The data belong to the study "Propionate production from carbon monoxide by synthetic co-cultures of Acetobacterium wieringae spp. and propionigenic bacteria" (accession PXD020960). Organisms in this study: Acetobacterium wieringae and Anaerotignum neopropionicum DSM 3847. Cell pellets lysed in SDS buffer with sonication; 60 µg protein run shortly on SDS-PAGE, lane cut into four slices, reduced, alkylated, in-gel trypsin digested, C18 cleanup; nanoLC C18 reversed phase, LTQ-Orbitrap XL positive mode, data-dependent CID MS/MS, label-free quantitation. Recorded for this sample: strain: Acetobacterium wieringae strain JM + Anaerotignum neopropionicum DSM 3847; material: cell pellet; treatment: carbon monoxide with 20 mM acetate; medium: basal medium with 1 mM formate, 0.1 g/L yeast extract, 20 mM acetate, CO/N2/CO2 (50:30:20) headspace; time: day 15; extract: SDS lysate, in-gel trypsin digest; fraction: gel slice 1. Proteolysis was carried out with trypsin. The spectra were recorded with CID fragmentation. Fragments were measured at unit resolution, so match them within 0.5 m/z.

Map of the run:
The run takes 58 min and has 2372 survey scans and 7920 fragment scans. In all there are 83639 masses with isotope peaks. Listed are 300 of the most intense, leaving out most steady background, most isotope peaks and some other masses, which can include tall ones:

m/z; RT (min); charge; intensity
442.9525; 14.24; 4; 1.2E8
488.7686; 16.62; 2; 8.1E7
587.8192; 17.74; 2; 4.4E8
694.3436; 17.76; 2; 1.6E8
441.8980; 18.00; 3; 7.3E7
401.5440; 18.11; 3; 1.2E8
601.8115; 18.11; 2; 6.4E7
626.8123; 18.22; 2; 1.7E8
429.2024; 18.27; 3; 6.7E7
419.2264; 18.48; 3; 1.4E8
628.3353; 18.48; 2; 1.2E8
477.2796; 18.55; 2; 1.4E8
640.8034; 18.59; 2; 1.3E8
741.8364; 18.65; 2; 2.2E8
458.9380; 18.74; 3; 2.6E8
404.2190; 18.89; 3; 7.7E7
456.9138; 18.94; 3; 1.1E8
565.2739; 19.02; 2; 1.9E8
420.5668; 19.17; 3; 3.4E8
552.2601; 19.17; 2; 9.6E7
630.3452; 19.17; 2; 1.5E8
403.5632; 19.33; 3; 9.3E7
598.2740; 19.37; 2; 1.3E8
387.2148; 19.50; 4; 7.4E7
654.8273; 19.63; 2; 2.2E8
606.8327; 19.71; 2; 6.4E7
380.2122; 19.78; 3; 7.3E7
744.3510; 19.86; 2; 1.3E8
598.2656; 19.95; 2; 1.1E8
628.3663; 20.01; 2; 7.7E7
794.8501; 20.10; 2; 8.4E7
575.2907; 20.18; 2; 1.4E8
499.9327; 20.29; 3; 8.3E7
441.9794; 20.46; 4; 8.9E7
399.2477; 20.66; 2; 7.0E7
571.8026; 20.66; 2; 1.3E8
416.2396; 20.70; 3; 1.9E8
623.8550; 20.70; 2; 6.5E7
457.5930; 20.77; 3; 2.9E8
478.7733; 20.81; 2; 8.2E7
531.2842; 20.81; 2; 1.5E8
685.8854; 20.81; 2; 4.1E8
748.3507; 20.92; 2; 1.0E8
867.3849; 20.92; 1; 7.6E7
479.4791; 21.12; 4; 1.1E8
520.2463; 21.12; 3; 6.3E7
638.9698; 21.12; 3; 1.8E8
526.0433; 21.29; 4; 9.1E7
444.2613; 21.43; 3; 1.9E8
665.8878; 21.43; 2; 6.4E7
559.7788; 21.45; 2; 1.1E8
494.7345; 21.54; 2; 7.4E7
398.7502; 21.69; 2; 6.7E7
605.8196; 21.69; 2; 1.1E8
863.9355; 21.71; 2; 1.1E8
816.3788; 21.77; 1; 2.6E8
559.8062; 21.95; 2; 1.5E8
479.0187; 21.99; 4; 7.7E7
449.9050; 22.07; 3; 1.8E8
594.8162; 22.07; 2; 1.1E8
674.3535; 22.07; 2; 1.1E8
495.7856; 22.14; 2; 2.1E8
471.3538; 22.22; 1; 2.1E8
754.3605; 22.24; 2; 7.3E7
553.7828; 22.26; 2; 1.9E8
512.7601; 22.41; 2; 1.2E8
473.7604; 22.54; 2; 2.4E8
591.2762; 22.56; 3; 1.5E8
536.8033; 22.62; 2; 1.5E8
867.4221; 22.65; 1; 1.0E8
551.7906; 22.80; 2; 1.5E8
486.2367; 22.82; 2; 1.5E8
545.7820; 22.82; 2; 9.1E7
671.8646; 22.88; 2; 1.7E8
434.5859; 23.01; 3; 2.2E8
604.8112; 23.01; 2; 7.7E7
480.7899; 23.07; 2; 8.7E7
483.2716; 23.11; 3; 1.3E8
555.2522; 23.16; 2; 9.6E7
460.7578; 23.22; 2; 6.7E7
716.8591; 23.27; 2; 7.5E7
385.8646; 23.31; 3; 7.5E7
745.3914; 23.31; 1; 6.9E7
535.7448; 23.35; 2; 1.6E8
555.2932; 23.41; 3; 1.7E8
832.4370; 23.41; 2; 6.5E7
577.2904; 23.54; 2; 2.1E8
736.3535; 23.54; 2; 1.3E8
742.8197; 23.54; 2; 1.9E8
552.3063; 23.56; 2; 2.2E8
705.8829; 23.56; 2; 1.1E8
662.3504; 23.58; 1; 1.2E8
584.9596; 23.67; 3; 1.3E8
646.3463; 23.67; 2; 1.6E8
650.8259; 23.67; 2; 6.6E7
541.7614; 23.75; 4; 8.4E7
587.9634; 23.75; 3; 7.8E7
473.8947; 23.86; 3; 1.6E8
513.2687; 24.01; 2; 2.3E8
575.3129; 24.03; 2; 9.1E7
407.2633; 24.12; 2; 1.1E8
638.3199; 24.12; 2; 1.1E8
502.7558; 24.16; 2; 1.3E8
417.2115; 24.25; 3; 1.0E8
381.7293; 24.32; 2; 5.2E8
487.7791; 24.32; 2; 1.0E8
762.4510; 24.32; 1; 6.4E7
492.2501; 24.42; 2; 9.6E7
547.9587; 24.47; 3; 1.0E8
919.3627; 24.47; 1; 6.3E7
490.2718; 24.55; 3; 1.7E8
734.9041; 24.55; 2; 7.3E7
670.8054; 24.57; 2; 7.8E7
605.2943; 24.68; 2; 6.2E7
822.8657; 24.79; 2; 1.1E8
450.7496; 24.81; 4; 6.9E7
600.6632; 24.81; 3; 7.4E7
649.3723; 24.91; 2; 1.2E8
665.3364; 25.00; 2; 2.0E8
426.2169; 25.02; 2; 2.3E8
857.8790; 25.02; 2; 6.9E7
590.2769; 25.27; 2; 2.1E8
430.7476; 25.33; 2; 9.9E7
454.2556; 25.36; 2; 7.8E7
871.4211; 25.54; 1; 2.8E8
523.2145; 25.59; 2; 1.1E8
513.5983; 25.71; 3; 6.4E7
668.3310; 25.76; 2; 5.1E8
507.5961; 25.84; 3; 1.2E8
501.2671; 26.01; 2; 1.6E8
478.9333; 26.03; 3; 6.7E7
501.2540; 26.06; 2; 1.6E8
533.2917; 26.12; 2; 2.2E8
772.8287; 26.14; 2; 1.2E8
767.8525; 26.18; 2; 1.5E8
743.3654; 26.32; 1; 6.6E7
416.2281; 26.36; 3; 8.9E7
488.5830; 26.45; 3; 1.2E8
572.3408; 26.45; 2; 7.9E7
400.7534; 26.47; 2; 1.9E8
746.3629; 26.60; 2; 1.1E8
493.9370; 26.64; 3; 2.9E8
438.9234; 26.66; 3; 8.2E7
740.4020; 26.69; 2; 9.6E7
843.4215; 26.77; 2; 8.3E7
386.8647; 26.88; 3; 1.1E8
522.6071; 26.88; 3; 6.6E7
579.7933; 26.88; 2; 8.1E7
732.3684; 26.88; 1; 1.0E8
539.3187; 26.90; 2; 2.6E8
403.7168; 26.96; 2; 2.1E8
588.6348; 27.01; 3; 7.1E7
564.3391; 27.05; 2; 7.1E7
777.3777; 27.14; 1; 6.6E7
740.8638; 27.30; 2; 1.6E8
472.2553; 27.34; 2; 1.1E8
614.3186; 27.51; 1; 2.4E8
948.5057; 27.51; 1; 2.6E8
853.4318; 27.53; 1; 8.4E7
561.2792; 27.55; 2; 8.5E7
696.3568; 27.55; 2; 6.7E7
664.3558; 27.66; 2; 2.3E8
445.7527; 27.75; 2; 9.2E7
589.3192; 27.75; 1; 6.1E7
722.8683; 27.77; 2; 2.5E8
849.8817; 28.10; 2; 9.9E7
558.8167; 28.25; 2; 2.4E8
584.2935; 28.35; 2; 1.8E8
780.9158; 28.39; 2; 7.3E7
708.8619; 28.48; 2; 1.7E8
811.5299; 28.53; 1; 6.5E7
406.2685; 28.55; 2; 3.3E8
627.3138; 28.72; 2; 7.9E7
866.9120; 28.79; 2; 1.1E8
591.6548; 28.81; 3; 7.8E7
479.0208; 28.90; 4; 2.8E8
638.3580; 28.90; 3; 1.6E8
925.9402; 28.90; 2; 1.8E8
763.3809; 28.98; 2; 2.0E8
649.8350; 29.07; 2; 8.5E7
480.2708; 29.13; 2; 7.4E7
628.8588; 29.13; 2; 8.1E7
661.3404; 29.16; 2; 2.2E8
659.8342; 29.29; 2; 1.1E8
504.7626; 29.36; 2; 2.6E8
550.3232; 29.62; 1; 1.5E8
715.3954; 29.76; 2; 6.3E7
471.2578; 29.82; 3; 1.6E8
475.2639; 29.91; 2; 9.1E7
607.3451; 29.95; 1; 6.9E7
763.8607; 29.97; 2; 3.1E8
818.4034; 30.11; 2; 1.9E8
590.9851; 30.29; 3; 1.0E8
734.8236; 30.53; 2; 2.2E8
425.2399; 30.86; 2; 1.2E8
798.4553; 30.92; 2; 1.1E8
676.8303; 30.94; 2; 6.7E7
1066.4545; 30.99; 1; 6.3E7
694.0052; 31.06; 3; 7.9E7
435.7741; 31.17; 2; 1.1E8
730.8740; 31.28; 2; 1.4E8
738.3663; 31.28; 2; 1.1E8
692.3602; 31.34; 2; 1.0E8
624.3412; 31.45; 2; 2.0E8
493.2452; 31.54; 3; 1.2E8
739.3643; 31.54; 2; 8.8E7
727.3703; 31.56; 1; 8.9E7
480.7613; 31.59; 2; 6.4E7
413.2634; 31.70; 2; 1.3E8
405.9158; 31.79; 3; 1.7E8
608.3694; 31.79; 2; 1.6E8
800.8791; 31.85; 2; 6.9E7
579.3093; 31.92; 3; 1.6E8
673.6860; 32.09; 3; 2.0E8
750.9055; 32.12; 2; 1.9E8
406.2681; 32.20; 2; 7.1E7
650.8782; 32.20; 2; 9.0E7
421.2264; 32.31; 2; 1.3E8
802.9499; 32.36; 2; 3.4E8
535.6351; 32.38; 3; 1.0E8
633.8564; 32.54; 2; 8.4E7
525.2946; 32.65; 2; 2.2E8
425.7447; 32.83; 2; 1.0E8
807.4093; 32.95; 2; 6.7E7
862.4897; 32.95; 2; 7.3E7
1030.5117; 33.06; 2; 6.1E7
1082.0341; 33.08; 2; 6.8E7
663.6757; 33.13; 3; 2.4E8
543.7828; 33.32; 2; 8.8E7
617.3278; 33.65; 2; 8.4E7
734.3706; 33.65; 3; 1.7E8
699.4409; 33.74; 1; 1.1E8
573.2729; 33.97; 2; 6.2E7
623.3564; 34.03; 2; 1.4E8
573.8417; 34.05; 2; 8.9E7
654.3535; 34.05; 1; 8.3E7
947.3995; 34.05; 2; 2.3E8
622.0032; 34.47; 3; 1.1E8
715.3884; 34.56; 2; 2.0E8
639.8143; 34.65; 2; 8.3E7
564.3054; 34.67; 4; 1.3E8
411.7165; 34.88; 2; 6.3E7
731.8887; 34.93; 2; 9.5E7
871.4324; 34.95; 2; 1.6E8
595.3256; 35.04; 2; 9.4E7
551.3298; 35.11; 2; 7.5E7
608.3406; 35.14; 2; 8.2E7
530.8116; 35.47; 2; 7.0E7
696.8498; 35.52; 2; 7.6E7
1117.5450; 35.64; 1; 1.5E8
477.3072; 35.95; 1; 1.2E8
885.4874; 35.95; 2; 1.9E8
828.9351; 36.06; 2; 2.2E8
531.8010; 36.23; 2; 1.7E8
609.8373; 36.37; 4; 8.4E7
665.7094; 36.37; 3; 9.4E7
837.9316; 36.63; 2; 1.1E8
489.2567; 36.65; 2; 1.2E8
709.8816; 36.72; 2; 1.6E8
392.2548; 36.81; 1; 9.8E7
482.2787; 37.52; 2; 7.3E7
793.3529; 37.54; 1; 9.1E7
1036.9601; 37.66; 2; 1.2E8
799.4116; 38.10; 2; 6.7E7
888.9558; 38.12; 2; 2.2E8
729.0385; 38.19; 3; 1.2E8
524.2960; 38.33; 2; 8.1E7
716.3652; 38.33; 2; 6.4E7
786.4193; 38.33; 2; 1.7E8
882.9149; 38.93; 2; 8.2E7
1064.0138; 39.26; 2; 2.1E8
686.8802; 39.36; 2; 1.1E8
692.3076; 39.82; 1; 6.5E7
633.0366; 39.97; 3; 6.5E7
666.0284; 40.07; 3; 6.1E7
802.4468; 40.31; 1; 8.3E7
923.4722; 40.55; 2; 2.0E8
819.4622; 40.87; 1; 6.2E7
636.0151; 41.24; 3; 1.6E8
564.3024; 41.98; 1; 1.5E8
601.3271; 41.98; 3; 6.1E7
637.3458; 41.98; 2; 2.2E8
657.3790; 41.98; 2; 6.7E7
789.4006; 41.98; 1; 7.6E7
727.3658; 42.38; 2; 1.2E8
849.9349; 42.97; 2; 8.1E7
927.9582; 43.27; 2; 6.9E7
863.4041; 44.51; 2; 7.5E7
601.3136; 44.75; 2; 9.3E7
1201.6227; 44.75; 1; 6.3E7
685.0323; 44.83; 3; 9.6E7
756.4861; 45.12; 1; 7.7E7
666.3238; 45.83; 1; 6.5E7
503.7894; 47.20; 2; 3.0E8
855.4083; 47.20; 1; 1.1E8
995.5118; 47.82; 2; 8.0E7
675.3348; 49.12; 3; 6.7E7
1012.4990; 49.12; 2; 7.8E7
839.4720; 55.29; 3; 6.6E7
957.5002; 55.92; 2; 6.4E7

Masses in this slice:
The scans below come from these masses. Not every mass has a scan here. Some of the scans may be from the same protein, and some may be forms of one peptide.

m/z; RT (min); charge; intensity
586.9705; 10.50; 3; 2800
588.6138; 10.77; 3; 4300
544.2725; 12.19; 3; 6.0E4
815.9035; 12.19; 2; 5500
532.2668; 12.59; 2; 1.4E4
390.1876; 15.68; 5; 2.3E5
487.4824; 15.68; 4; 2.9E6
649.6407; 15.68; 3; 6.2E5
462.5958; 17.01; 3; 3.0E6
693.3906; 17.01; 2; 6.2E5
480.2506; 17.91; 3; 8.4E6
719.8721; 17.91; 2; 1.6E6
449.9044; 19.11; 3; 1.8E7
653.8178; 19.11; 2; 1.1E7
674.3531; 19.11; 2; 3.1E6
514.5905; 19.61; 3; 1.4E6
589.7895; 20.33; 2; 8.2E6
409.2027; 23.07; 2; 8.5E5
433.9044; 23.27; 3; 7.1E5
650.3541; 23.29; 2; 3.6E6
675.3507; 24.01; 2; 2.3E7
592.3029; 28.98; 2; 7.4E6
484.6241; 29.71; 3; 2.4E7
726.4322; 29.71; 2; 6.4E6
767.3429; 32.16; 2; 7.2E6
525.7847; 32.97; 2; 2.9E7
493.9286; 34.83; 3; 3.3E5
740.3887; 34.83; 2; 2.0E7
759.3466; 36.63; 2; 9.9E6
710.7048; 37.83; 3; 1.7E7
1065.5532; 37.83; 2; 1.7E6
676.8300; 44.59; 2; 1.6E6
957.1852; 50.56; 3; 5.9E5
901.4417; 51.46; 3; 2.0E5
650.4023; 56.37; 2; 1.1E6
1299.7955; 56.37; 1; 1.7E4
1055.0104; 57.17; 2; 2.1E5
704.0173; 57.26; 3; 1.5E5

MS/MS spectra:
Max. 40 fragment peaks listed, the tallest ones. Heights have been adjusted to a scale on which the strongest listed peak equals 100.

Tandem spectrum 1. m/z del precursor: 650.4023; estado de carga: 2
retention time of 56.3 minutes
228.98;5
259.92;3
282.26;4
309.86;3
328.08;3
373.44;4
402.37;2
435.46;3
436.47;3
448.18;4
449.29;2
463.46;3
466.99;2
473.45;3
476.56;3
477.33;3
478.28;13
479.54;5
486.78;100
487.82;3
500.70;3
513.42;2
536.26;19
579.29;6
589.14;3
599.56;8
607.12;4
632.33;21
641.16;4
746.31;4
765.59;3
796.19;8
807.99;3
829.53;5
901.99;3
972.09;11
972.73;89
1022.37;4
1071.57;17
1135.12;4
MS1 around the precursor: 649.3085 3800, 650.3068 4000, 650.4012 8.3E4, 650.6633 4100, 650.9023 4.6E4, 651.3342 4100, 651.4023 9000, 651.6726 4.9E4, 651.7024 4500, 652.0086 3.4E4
Top hit: EVVPEFLLLLK, probability 99%
Source protein: Chaperone protein HtpG (htpG, A0A136WDI6, Anaerotignum neopropionicum)
Annotated peaks: 373.44 y3 +LLK, 599.56 y5 +LL, 972.73 y8 +PEF, 486.78 y8++, 1071.57 y9 +V, 228.98 b2 +EV, 328.08 b3 +V, 796.19 b7-H2O, 478.28 y8-H2O++ or y8-NH3++, 536.26 b5-H2O or y9++

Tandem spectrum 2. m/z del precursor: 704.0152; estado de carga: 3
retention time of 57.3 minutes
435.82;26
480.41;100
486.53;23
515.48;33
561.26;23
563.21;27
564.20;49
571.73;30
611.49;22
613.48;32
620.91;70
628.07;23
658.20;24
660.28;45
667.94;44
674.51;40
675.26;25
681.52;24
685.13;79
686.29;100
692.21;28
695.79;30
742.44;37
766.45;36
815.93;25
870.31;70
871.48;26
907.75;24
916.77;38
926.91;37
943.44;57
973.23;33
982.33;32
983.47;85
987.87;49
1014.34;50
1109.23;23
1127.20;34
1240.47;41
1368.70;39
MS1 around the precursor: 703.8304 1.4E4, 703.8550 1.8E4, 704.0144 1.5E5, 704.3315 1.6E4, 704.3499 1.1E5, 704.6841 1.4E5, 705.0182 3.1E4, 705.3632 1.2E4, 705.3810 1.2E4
Top hit: QDTGIIDAEALIQYVDSMK, probability 90%
Source protein: Trifunctional nucleotide phosphoesterase protein YfkN (yfkN, A0A136WB94, Anaerotignum neopropionicum)
Annotated peaks: 480.41 y4, 742.44 y6 +YV, 870.31 y7 +Q, 435.82 y7++, 983.47 y8 +I, 943.44 b9, 1014.34 b10 +A, 564.20 b11++ +L, 1240.47 b12 +I, 620.91 b12++, 1368.70 b13 +Q, 685.13 b13++, 766.45 b14++ +Y, 815.93 b15++ +V, 916.77 b17++ +DS, 982.33 b18++ +M, 561.26 y5-H2O, 871.48 y7 isotope

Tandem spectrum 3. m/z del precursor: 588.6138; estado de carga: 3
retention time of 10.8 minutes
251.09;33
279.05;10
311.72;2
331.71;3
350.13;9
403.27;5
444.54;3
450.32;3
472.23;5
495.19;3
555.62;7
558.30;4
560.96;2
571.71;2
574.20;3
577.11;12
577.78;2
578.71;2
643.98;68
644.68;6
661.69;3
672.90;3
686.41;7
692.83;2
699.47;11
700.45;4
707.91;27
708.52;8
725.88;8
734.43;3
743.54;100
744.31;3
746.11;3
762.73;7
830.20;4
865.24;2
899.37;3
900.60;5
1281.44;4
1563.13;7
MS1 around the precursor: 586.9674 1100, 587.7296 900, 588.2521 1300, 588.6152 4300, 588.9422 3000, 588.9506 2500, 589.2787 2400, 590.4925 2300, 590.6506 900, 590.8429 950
Top hit: DYAQNGSEAQAGKPAEK, probability 90%
Source protein: MFS transporter (FXB42_00610, A0A5D0WWM8, Acetobacterium wieringae)
Annotated peaks: 899.37 y9, 558.30 y11++ +SE, 643.98 y13++ +NG, 707.91 y14++ +Q, 743.54 y15++ +A, 279.05 b2 +DY, 350.13 b3 +A, 865.24 b8, 577.78 y12-H2O++, 734.43 y15-H2O++, 574.20 b5-H2O, 251.09 a2

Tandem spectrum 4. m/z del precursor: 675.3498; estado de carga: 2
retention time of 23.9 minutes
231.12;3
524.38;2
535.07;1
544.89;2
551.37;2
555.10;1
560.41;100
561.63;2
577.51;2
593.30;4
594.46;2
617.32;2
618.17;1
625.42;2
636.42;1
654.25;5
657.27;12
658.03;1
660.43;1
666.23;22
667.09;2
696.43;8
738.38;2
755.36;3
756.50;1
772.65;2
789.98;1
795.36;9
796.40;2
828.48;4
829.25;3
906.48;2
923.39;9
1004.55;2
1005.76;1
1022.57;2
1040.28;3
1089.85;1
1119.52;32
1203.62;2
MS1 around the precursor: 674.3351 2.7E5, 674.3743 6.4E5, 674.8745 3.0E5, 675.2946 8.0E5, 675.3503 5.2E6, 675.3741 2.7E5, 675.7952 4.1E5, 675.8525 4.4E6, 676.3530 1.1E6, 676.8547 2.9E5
Top hit: TEPVQVATDVYK, probability 99%
Source protein: Trifunctional nucleotide phosphoesterase protein YfkN (yfkN, A0A136WB94, Anaerotignum neopropionicum)
Annotated peaks: 625.42 y5, 696.43 y6 +A, 795.36 y7 +V, 1119.52 y10 +PVQ, 560.41 y10++, 231.12 b2 +TE, 654.25 b6, 1040.28 b10, 1203.62 b11 +Y, 923.39 y8 or b9-H2O, 666.23 p-H2O++, 796.40 y7 isotope

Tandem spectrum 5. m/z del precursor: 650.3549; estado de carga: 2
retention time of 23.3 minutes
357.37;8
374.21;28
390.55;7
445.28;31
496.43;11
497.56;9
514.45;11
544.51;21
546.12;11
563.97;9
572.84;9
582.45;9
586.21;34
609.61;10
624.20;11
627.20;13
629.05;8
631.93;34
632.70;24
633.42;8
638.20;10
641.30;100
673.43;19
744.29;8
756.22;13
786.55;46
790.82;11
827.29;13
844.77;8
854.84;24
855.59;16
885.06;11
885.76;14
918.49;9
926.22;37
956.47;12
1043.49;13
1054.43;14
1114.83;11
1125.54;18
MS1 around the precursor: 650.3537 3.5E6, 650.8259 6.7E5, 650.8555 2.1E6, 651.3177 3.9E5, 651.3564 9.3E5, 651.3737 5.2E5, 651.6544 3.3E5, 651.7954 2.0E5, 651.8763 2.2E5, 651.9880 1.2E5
Top hit: GQASAVIEVAQAR, probability 99%
Source protein: Inosine-5'-monophosphate dehydrogenase (guaB, A0A136WHR1, Anaerotignum neopropionicum)
Annotated peaks: 374.21 y3 +QAR, 445.28 y4 +A, 544.51 y5 +V, 673.43 y6 +E, 786.55 y7 +I, 885.76 y8 +V, 956.47 y9 +A, 1043.49 y10 +S, 1114.83 y11 +A, 514.45 b6, 627.20 b7 +I, 756.22 b8 +E, 855.59 b9 +V, 926.22 b10 +A, 1054.43 b11 +Q, 1125.54 b12 +A, 641.30 p-H2O++

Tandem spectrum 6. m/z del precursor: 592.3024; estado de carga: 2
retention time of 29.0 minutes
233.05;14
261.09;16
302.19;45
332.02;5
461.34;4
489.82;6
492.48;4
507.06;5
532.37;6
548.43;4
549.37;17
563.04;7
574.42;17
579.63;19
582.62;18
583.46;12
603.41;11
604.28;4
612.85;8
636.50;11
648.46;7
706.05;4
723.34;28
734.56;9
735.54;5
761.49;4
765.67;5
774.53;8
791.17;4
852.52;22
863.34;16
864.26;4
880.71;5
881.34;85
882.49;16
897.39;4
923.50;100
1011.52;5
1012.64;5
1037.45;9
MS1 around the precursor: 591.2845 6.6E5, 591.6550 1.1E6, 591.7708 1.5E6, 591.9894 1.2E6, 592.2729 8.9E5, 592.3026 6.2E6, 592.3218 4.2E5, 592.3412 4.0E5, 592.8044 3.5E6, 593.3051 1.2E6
Top hit: FLAESGADFVK, probability 99%
Source protein: Inosine-5'-monophosphate dehydrogenase (guaB, A0A136WHR1, Anaerotignum neopropionicum)
Annotated peaks: 579.63 y5, 636.50 y6 +G, 723.34 y7 +S, 852.52 y8 +E, 923.50 y9 +A, 261.09 b2 +FL, 461.34 b4 +AE, 548.43 b5 +S, 1037.45 b10, 233.05 a2, 648.46 a7

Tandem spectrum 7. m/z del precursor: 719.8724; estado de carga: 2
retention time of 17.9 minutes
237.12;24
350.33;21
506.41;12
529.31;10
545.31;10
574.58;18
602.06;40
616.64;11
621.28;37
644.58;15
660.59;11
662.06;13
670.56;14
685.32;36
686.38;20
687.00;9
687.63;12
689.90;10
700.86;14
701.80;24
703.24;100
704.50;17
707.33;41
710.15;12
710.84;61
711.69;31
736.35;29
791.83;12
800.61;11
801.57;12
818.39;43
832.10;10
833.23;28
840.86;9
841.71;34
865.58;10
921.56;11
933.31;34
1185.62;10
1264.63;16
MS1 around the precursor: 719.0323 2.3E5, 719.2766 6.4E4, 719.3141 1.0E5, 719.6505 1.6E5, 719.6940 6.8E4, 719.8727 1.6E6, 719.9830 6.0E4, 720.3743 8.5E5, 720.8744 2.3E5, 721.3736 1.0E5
Top hit: VHLGVDDESVGRR, probability 99%
Source protein: Trifunctional nucleotide phosphoesterase protein YfkN (yfkN, A0A136WB94, Anaerotignum neopropionicum)
Annotated peaks: 703.24 y6, 818.39 y7 +D, 933.31 y8 +D, 545.31 y10++ +GV, 602.06 y11++ +L, 670.56 y12++ +H, 237.12 b2 +VH, 350.33 b3 +L, 506.41 b5 +GV, 621.28 b6 +D, 736.35 b7 +D, 865.58 b8 +E, 1264.63 b12, 1185.62 y11-NH3, 710.84 p-H2O++

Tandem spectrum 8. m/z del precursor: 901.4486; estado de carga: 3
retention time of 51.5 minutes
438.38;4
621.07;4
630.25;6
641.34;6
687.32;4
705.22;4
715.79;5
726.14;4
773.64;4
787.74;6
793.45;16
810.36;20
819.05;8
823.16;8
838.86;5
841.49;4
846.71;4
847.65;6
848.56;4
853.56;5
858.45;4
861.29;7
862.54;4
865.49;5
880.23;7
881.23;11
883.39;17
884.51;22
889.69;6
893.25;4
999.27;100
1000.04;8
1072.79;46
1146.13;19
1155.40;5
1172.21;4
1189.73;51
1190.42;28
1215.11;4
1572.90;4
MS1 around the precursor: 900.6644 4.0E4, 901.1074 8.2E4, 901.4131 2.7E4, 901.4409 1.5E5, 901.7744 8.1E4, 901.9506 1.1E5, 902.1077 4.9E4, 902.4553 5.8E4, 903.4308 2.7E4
Top hit: YC[+57.0215]SFM[+15.9949]PVPIFVEIIKEPTEEEK isolated at M+1, probability 60%; alternatively another sequence or form, probability 40%
Source protein: Chaperone protein HtpG (htpG, A0A136WDI6, Anaerotignum neopropionicum), if the peptide is right
Annotated peaks: 861.29 y7, 999.27 y17++, 1072.79 y18++ +M[+15.9949], 1146.13 y19++ +F, 1189.73 y20++ +S, 793.45 y20+++, 705.22 b5, 1572.90 y13-H2O, 687.32 b5-H2O, 883.39 b7-H2O

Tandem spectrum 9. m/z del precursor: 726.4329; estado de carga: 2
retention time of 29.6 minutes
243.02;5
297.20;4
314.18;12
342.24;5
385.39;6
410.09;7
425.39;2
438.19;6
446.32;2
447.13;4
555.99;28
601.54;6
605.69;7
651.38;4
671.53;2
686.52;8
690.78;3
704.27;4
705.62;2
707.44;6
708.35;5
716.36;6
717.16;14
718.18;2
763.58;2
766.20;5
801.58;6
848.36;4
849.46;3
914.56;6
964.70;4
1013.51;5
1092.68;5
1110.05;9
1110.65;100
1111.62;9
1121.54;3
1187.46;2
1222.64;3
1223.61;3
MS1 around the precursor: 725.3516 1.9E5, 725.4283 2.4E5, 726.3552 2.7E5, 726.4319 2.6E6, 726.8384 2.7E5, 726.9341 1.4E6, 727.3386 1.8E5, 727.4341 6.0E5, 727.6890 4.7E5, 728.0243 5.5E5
Top hit: AGNVPVIDANILKK, probability 99%
Source protein: Trifunctional nucleotide phosphoesterase protein YfkN (yfkN, A0A136WB94, Anaerotignum neopropionicum)
Annotated peaks: 686.52 y6, 801.58 y7 +D, 914.56 y8 +I, 1013.51 y9 +V, 1110.65 y10 +P, 555.99 y10++, 243.02 b3 +AGN, 342.24 b4 +V, 651.38 b7 +PVI, 766.20 b8 +D, 1092.68 y10-H2O, 314.18 a4, 717.16 p-H2O++, 1111.62 y10 isotope

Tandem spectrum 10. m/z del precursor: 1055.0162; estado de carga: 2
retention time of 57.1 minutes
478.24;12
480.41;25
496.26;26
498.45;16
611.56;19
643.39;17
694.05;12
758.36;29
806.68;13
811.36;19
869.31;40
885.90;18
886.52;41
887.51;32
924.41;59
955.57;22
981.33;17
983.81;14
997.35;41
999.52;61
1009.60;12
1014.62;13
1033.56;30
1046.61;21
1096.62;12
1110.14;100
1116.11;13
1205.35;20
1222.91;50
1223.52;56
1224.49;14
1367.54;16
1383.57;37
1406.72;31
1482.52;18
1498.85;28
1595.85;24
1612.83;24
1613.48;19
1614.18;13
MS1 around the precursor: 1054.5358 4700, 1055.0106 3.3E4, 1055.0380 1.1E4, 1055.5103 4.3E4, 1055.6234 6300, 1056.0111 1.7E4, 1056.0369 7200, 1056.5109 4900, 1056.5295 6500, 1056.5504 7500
Top hit: [-17.0265]-QDTGIIDAEALIQYVDSM[+15.9949]K, probability 90%
Source protein: Trifunctional nucleotide phosphoesterase protein YfkN (yfkN, A0A136WB94, Anaerotignum neopropionicum)
Annotated peaks: 496.26 y4, 758.36 y6 +YV, 886.52 y7 +Q, 999.52 y8 +I, 1383.57 y12, 1498.85 y13 +D, 806.68 y14++ +I, 498.45 b5, 611.56 b6 +I, 997.35 b10, 1223.52 b12 +LI, 478.24 y4-H2O, 480.41 b5-H2O, 1595.85 b15-H2O, 1224.49 b12 isotope

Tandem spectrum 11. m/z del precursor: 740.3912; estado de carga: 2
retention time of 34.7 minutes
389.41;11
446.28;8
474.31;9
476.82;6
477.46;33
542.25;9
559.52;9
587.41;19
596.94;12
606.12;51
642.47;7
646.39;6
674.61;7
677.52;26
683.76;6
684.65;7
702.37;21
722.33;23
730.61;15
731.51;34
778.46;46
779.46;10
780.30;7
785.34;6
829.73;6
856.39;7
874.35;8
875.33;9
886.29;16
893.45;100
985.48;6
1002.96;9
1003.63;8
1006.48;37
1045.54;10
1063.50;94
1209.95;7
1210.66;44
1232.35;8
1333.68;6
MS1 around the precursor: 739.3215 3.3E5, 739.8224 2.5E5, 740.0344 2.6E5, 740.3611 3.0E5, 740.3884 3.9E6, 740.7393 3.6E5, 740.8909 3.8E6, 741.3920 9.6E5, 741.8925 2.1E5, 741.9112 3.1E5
Top hit: IGVFGLDTAETQTK, probability 99%
Source protein: Trifunctional nucleotide phosphoesterase protein YfkN (yfkN, A0A136WB94, Anaerotignum neopropionicum)
Annotated peaks: 477.46 y4, 677.52 y6 +AE, 778.46 y7 +T, 893.45 y8 +D, 1006.48 y9 +L, 1063.50 y10 +G, 1210.66 y11 +F, 683.76 y13++ +GV, 474.31 b5, 587.41 b6 +L, 702.37 b7 +D, 874.35 b9 +TA, 1003.63 b10 +E, 1333.68 b13 +TQT, 875.33 y8-H2O, 1045.54 y10-H2O, 596.94 y11-H2O++, 646.39 y12-H2O++, 785.34 b8-H2O, 856.39 b9-H2O, 985.48 b10-H2O, 389.41 a4, 446.28 a5, 559.52 a6, 606.12 y11++ or y5, 731.51 p-H2O++, 779.46 y7 isotope

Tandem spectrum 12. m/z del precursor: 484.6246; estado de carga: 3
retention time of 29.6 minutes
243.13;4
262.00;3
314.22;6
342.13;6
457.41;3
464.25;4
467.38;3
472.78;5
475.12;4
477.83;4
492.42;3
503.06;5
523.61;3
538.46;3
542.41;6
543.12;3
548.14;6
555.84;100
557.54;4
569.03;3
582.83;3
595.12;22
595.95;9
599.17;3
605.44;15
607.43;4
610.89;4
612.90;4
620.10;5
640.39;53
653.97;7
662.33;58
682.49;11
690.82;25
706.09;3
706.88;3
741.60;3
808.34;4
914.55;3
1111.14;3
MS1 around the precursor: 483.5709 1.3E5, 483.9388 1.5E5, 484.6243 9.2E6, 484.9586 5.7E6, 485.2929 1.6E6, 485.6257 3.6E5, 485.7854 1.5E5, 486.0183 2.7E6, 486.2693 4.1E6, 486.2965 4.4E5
The same neutral mass as scan 9, at another charge and at about the same time. Shared peaks include that scan's b3, b4, y8 and y10++.
Top hit: AGNVPVIDANILKK, probability 90%
Source protein: Trifunctional nucleotide phosphoesterase protein YfkN (yfkN, A0A136WB94, Anaerotignum neopropionicum)
Annotated peaks: 914.55 y8, 555.84 y10++ +PV, 605.44 y11++ +V, 662.33 y12++ +N, 690.82 y13++ +G, 243.13 b3 +AGN, 342.13 b4 +V, 538.46 b6 +PV, 467.38 b10-H2O++

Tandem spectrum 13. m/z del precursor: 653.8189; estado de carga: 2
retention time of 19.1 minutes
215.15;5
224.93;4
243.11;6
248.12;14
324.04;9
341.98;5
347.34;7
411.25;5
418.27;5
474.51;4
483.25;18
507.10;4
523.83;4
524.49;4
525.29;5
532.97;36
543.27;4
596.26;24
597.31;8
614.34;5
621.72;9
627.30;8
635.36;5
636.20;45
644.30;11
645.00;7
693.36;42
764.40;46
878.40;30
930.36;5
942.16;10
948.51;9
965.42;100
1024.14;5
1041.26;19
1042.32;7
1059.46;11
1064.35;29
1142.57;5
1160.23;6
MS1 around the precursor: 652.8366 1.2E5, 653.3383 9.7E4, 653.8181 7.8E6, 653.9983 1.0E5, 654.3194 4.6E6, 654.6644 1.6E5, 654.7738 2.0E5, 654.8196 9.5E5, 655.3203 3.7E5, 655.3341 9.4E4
Top hit: ELVSNAC[+57.0215]DAVTK, probability 99%
Source protein: Chaperone protein HtpG (htpG, A0A136WDI6, Anaerotignum neopropionicum)
Annotated peaks: 248.12 y2 +TK, 418.27 y4 +AV, 693.36 y6 +C[+57.0215]D, 764.40 y7 +A, 878.40 y8 +N, 965.42 y9 +S, 483.25 y9++, 1064.35 y10 +V, 243.11 b2 +EL, 543.27 b5 +VSN, 614.34 b6 +A, 1059.46 b10, 948.51 y9-NH3, 523.83 y10-H2O++, 224.93 b2-H2O, 324.04 b3-H2O, 411.25 b4-H2O, 525.29 b5-H2O, 596.26 b6-H2O, 1041.26 b10-H2O, 1142.57 b11-H2O, 215.15 a2, 532.97 y10++ or y5, 645.00 p-H2O++

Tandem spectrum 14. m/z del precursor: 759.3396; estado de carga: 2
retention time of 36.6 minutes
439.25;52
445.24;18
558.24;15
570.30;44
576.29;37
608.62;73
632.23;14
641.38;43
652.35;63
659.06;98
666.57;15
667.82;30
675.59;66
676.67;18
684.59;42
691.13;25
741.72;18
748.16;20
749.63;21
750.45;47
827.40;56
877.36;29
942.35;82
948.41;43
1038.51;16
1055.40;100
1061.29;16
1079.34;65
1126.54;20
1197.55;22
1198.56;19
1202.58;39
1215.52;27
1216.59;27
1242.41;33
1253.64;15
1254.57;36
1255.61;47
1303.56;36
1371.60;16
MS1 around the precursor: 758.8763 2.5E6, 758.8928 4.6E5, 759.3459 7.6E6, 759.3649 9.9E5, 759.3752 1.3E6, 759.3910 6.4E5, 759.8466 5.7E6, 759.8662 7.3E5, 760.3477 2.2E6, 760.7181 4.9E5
Top hit: DVTFLDGEAMYEK, probability 90%
Source protein: Trifunctional nucleotide phosphoesterase protein YfkN (yfkN, A0A136WB94, Anaerotignum neopropionicum)
Annotated peaks: 439.25 y3 +YEK, 570.30 y4 +M, 641.38 y5 +A, 827.40 y7 +GE, 942.35 y8 +D, 1055.40 y9 +L, 1202.58 y10 +F, 1303.56 y11 +T, 652.35 y11++, 576.29 b5, 691.13 b6 +D, 748.16 b7 +G, 877.36 b8 +E, 948.41 b9 +A, 1079.34 b10 +M, 1242.41 b11 +Y, 1371.60 b12 +E, 1038.51 y9-NH3, 445.24 b4-H2O, 558.24 b5-H2O, 1061.29 b10-H2O, 750.45 p-H2O++

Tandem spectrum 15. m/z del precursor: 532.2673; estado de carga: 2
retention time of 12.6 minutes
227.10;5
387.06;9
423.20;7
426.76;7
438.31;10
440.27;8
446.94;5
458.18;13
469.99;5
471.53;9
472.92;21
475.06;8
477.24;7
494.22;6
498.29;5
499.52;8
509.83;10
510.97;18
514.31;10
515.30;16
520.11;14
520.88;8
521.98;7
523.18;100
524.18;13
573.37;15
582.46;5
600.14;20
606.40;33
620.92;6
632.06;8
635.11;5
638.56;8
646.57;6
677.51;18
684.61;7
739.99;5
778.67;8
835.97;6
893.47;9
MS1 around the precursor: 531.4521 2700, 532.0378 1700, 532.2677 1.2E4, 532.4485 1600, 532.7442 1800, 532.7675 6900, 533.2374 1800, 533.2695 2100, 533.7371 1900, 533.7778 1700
Relative to scan 11, this peptide measures about 416.25 Da lighter. Shared peaks include that scan's y4, y6, y7 and y8. Shifted by that mass: scan 11's b9 to 458.18 (b5 here).
Top hit: GLDTAETQTK, probability 99%
Source protein: Trifunctional nucleotide phosphoesterase protein YfkN (yfkN, A0A136WB94, Anaerotignum neopropionicum)
Annotated peaks: 477.24 y4, 606.40 y5 +E, 677.51 y6 +A, 778.67 y7 +T, 893.47 y8 +D, 387.06 b4, 458.18 b5 +A, 438.31 y8-H2O++, 440.27 b5-H2O, 523.18 p-H2O++

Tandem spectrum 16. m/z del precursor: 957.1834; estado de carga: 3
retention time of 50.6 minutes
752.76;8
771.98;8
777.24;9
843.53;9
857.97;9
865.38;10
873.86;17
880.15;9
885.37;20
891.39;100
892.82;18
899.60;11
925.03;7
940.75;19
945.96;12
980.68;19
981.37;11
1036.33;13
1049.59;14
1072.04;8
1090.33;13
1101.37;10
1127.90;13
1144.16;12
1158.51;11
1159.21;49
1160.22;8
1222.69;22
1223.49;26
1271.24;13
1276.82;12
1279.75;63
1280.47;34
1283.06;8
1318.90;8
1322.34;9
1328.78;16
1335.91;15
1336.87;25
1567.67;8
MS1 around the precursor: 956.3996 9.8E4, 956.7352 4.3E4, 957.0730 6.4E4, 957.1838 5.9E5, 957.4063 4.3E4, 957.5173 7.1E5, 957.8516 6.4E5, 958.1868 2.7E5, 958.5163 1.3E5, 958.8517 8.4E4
Top hit: VVLNQDLQTLQIIDNGIGMTADEIKK, probability 90%
Source protein: Chaperone protein HtpG (htpG, A0A136WDI6, Anaerotignum neopropionicum)
Annotated peaks: 1276.82 y12, 752.76 y14++ +ID, 980.68 y18++, 1101.37 y20++ +LQ, 1158.51 y21++ +D, 1222.69 y22++ +Q, 1279.75 y23++ +N, 891.39 y24+++ +L, 873.86 y16++ or b16-H2O++

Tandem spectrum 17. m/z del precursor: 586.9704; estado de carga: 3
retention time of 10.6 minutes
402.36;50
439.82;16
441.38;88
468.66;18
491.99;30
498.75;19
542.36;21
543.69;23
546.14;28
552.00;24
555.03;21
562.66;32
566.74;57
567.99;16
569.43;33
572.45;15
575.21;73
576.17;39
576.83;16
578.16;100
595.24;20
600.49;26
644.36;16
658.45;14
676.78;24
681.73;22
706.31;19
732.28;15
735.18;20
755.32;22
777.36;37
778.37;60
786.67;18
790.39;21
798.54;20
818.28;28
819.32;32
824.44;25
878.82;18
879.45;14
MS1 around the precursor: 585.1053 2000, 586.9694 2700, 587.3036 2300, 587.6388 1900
Top hit: KTGHSTVAVTTDGTAQGK, probability 50%; alternatively another sequence or form, probability 50%
Source protein: Inosine-5'-monophosphate dehydrogenase (guaB, A0A136WHR1, Anaerotignum neopropionicum), if the peptide is right
Annotated peaks: 777.36 y8, 439.82 y9++ +T, 441.38 b9++, 491.99 b10++ +T, 542.36 b11++ +T, 778.37 b16++, 595.24 b6-NH3

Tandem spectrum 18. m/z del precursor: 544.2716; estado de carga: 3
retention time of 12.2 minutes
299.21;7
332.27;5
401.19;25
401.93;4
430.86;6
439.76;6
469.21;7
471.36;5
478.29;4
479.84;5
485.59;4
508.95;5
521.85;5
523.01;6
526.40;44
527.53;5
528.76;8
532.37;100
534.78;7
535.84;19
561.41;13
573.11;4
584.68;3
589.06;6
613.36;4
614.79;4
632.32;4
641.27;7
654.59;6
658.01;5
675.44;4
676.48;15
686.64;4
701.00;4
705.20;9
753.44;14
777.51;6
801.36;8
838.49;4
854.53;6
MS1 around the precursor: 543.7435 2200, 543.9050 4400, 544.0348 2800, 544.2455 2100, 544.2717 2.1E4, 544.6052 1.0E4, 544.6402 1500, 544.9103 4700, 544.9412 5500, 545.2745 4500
Top hit: TGHSTVAVTTDGTAQGK, probability 90%
Source protein: Inosine-5'-monophosphate dehydrogenase (guaB, A0A136WHR1, Anaerotignum neopropionicum)
Annotated peaks: 332.27 y3 +QGK, 561.41 y6 +GTA, 676.48 y7 +D, 777.51 y8 +T, 753.44 b8, 854.53 b9 +T, 478.29 b10++ +T, 535.84 b11++ +D

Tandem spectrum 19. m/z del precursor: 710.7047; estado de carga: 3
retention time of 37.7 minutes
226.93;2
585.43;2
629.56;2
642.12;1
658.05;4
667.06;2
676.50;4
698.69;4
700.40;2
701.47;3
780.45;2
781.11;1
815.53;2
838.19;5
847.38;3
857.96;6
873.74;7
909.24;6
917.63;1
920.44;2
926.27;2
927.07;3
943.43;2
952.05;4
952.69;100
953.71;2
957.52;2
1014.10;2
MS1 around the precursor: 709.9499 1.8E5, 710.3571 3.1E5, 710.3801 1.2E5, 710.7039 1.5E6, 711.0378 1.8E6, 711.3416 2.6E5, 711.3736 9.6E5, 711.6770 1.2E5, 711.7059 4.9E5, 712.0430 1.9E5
Top hit: LISAADYATSIGKYDEALTK, probability 90%
Source protein: Trifunctional nucleotide phosphoesterase protein YfkN (yfkN, A0A136WB94, Anaerotignum neopropionicum)
Annotated peaks: 676.50 y6, 698.69 y13++, 838.19 y15++ +DY, 873.74 y16++ +A, 909.24 y17++ +A, 952.69 y18++ +S

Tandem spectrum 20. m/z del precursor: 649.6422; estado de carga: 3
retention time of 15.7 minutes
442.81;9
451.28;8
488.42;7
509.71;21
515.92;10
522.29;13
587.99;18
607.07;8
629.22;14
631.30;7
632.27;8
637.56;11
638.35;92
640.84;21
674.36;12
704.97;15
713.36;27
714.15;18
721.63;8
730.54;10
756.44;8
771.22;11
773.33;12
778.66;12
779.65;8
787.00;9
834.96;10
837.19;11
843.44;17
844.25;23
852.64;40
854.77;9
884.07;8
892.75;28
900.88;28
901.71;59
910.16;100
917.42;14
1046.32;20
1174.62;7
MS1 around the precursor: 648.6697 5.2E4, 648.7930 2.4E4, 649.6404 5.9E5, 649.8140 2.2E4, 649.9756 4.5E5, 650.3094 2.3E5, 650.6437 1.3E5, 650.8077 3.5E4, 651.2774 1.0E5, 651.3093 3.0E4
Top hit: KDYDNHKENEGELLDK, probability 99%
Source protein: Inosine-5'-monophosphate dehydrogenase (guaB, A0A136WHR1, Anaerotignum neopropionicum)
Annotated peaks: 488.42 y4, 674.36 y6 +GE, 917.42 y8 +NE, 1046.32 y9 +E, 1174.62 y10 +K, 587.99 y10++, 713.36 y12++ +NH, 771.22 y13++ +D, 852.64 y14++ +Y, 910.16 y15++ +D, 607.07 y15+++, 522.29 b4, 773.33 b6 +NH, 451.28 b7++ +K, 515.92 b8++ +E, 637.56 b10++ +NE, 730.54 b12++ +GE, 787.00 b13++ +L, 756.44 b6-NH3, 843.44 b14++ or y14-H2O++, 900.88 b15++ or y15-H2O++, 901.71 b7 or y15-NH3++

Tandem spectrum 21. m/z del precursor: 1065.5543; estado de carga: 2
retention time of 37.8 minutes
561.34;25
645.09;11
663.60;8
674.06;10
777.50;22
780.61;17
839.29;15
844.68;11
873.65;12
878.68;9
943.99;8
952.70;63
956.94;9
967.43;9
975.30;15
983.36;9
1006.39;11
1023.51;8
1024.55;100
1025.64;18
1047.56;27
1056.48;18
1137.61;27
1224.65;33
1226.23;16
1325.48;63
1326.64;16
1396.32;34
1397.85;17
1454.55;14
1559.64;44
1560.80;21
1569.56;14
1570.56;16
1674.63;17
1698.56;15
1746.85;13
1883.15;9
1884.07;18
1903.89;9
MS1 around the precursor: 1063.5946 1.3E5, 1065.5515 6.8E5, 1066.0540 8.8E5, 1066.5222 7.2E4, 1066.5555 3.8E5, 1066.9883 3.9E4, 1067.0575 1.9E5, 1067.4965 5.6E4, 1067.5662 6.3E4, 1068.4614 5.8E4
Top hit: LISAADYATSIGKYDEALTK, probability 99%
Source protein: Trifunctional nucleotide phosphoesterase protein YfkN (yfkN, A0A136WB94, Anaerotignum neopropionicum)
Annotated peaks: 561.34 y5, 839.29 y7 +YD, 967.43 y8 +K, 1024.55 y9 +G, 1137.61 y10 +I, 1224.65 y11 +S, 1325.48 y12 +T, 663.60 y12++, 1396.32 y13 +A, 1559.64 y14 +Y, 780.61 y14++, 1674.63 y15 +D, 873.65 y16++ +A, 1903.89 y18 +SA, 952.70 y18++, 1454.55 b14, 1569.56 b15 +D, 1698.56 b16 +E, 1006.39 y9-H2O, 975.30 b10-H2O, 1056.48 p-H2O++, 1025.64 y9 isotope, 1326.64 y12 isotope, 1560.80 y14 isotope, 1570.56 b15 isotope

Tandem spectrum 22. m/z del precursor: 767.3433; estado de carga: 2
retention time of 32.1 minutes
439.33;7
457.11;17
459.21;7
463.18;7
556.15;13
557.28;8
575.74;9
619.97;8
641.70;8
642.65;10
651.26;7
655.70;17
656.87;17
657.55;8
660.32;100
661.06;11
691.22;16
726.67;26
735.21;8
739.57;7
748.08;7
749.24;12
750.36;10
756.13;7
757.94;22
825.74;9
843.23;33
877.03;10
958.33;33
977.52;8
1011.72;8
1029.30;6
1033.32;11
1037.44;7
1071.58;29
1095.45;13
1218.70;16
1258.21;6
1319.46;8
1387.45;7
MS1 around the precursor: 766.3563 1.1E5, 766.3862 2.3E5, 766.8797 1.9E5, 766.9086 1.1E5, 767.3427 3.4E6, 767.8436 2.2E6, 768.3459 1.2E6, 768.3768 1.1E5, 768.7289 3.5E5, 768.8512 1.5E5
Compared with scan 14, the neutral mass is about 16.01 Da heavier. The peaks in common include that scan's b6, b7 and y3. Shifted by that mass: that scan's b10 to 1095.45, b11 to 1258.21, b12 to 1387.45, y7 to 843.23, y8 to 958.33.
Top hit: DVTFLDGEAM[+15.9949]YEK, probability 99%
Source protein: Trifunctional nucleotide phosphoesterase protein YfkN (yfkN, A0A136WB94, Anaerotignum neopropionicum)
Annotated peaks: 439.33 y3 +YEK, 843.23 y7, 958.33 y8 +D, 1071.58 y9 +L, 1218.70 y10 +F, 1319.46 y11 +T, 660.32 y11++, 463.18 b4, 691.22 b6 +LD, 748.08 b7 +G, 1095.45 b10 +EAM[+15.9949], 1258.21 b11 +Y, 1387.45 b12 +E, 651.26 y11-H2O++

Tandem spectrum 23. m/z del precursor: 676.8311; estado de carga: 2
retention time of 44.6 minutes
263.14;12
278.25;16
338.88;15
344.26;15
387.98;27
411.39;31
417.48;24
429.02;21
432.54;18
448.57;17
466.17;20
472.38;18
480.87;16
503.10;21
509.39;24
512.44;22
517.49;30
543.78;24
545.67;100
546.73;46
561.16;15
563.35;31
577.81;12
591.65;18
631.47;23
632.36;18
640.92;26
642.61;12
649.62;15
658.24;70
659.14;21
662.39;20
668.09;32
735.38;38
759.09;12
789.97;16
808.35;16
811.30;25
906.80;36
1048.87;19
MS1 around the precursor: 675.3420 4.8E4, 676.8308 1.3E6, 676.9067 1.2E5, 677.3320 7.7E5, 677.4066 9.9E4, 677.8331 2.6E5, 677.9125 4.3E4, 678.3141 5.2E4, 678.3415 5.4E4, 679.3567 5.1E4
Top hit: MESVFDVLQER, probability 98%
Source protein: Tyrosine--tRNA ligase (tyrS, A0A1F2PKD1, Acetobacterium wieringae)
Annotated peaks: 906.80 y7, 808.35 b7, 668.09 p-H2O++

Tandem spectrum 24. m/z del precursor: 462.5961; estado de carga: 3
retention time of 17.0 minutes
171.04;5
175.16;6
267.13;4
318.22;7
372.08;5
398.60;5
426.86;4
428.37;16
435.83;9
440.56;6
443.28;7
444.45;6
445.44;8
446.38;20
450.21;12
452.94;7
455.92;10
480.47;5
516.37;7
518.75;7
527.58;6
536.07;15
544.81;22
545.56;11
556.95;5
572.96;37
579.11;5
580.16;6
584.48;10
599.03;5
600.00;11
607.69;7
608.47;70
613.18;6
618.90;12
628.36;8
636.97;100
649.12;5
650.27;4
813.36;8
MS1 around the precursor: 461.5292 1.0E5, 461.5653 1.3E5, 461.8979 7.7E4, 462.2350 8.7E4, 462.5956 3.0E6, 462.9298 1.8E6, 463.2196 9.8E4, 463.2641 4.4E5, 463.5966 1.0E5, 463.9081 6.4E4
Top hit: LGALKDSQINQAK, probability 90%
Source protein: Tyrosine--tRNA ligase (tyrS, A0A1F2PKD1, Acetobacterium wieringae)
Annotated peaks: 516.37 y9++, 572.96 y10++ +L, 608.47 y11++ +A, 636.97 y12++ +G, 171.04 b2 +LG, 813.36 b8

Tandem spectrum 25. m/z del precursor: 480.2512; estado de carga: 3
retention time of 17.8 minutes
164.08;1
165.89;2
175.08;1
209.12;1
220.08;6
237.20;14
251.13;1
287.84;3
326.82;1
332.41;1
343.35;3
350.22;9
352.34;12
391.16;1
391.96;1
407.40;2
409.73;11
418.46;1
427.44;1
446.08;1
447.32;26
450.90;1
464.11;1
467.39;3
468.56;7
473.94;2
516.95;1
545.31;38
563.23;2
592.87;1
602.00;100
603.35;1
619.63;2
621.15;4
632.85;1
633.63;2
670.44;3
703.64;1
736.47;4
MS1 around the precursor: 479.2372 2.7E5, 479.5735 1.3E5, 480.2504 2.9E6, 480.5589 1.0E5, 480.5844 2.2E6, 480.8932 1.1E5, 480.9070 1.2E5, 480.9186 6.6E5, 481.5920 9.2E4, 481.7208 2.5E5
Same neutral mass as scan 7, in a different charge state and at about the same time. Recurring here: that scan's b2, b3, b6, b7, y10++, y11++ and y12++.
Top hit: VHLGVDDESVGRR, probability 99%
Source protein: Trifunctional nucleotide phosphoesterase protein YfkN (yfkN, A0A136WB94, Anaerotignum neopropionicum)
Annotated peaks: 287.84 y5++, 352.34 y6++ +E, 409.73 y7++ +D, 467.39 y8++ +D, 545.31 y10++ +GV, 602.00 y11++ +L, 670.44 y12++ +H, 447.32 y12+++, 237.20 b2 +VH, 350.22 b3 +L, 621.15 b6 +GVD, 736.47 b7 +D, 343.35 y6-H2O++

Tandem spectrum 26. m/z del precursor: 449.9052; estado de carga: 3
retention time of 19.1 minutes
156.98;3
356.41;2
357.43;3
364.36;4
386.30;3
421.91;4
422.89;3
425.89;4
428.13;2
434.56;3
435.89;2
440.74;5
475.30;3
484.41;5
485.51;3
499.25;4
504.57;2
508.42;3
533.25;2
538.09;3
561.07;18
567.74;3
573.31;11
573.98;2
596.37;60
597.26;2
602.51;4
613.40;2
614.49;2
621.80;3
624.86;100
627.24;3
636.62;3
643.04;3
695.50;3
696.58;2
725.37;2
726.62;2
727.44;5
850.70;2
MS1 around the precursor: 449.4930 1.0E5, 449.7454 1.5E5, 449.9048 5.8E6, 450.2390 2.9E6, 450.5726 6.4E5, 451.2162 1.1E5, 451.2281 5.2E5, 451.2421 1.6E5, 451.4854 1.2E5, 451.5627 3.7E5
Top hit: VGAGNVVDKEGFR, probability 99%
Source protein: Inosine-5'-monophosphate dehydrogenase (guaB, A0A136WHR1, Anaerotignum neopropionicum)
Annotated peaks: 508.42 y4, 636.62 y5 +K, 850.70 y7 +VD, 425.89 y7++, 475.30 y8++ +V, 561.07 y10++ +GN, 596.37 y11++ +A, 624.86 y12++ +G

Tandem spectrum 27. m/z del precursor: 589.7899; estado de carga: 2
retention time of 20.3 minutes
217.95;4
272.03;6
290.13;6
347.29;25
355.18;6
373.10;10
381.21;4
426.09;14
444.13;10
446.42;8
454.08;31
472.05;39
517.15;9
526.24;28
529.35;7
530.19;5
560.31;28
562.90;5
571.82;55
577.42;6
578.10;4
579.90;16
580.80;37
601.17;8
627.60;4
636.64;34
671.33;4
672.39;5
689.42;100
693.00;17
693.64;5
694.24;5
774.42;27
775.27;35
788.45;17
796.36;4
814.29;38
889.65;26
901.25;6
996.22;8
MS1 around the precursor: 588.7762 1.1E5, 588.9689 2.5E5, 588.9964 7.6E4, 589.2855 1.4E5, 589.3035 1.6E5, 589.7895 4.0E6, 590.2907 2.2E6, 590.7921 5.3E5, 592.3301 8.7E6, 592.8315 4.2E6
Top hit: EC[+57.0215]TVENVSLK, probability 99%
Source protein: Inosine-5'-monophosphate dehydrogenase (guaB, A0A136WHR1, Anaerotignum neopropionicum)
Annotated peaks: 347.29 y3 +SLK, 446.42 y4 +V, 560.31 y5 +N, 689.42 y6 +E, 788.45 y7 +V, 889.65 y8 +T, 290.13 b2 +EC[+57.0215], 671.33 y6-H2O, 672.39 y6-NH3, 272.03 b2-H2O, 373.10 b3-H2O, 472.05 b4-H2O, 601.17 b5-H2O, 814.29 b7-H2O, 901.25 b8-H2O, 580.80 p-H2O++

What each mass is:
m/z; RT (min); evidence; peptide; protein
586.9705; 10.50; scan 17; KTGHSTVAVTTDGTAQGK (only a guess); guaB, if the peptide is right
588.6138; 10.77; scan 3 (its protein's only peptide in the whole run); DYAQNGSEAQAGKPAEK; MFS transporter (A0A5D0WWM8) (rests on one peptide)
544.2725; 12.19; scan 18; TGHSTVAVTTDGTAQGK; guaB
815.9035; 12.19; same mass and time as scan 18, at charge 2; TGHSTVAVTTDGTAQGK; guaB
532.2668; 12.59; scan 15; GLDTAETQTK; yfkN
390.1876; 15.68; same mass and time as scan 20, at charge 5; KDYDNHKENEGELLDK; guaB
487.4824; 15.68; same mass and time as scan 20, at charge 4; KDYDNHKENEGELLDK; guaB
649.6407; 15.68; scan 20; KDYDNHKENEGELLDK; guaB
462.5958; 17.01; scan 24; LGALKDSQINQAK; tyrS
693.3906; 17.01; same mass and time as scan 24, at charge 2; LGALKDSQINQAK; tyrS
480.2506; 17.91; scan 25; VHLGVDDESVGRR; yfkN
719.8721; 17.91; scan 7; VHLGVDDESVGRR; yfkN
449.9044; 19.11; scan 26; VGAGNVVDKEGFR; guaB
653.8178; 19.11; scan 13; ELVSNAC[+57.0215]DAVTK; htpG
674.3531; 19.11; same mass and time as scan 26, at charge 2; VGAGNVVDKEGFR; guaB
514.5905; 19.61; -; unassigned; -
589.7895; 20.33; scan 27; EC[+57.0215]TVENVSLK; guaB
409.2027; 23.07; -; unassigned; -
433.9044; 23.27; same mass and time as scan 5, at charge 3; GQASAVIEVAQAR; guaB
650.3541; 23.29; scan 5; GQASAVIEVAQAR; guaB
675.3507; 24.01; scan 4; TEPVQVATDVYK; yfkN
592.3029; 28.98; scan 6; FLAESGADFVK; guaB
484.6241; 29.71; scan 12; AGNVPVIDANILKK; yfkN
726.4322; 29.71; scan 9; AGNVPVIDANILKK; yfkN
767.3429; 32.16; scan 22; DVTFLDGEAM[+15.9949]YEK; yfkN
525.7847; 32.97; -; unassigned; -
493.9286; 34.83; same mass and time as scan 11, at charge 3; IGVFGLDTAETQTK; yfkN
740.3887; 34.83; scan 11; IGVFGLDTAETQTK; yfkN
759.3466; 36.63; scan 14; DVTFLDGEAMYEK; yfkN
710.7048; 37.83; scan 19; LISAADYATSIGKYDEALTK; yfkN
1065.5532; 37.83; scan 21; LISAADYATSIGKYDEALTK; yfkN
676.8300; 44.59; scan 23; MESVFDVLQER; tyrS
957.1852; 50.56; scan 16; VVLNQDLQTLQIIDNGIGMTADEIKK; htpG
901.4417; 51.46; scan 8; YC[+57.0215]SFM[+15.9949]PVPIFVEIIKEPTEEEK isolated at M+1 (uncertain); htpG, if the peptide is right
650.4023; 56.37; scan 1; EVVPEFLLLLK; htpG
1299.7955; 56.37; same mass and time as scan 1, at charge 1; EVVPEFLLLLK; htpG
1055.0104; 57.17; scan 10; [-17.0265]-QDTGIIDAEALIQYVDSM[+15.9949]K; yfkN
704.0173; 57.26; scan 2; QDTGIIDAEALIQYVDSMK; yfkN

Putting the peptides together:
- Scans 1, 13 and 16: 3 peptides of Chaperone protein HtpG (htpG, A0A136WDI6, Anaerotignum neopropionicum). These scans cover residues 32-43, 65-90 and 343-353 of its 672 residues. Scan 8 may belong here too.
- Scans 2, 4, 7, 9, 10, 11, 12, 14, 15, 19, 21, 22 and 25: 8 peptides of Trifunctional nucleotide phosphoesterase protein YfkN (yfkN, A0A136WB94, Anaerotignum neopropionicum). These scans cover residues 129-142, 162-175, 183-195, 215-227, 287-306, 510-528 and 583-594 of its 642 residues.
- Scans 5, 6, 18, 20, 26 and 27: 6 peptides of Inosine-5'-monophosphate dehydrogenase (guaB, A0A136WHR1, Anaerotignum neopropionicum). These scans cover residues 25-34, 126-142, 213-228, 287-310 and 330-342 of its 501 residues. Scan 17 may belong here too.
- Scans 23 and 24: 2 peptides of Tyrosine--tRNA ligase (tyrS, A0A1F2PKD1, Acetobacterium wieringae). These scans cover residues 1-11 and 279-291 of its 408 residues.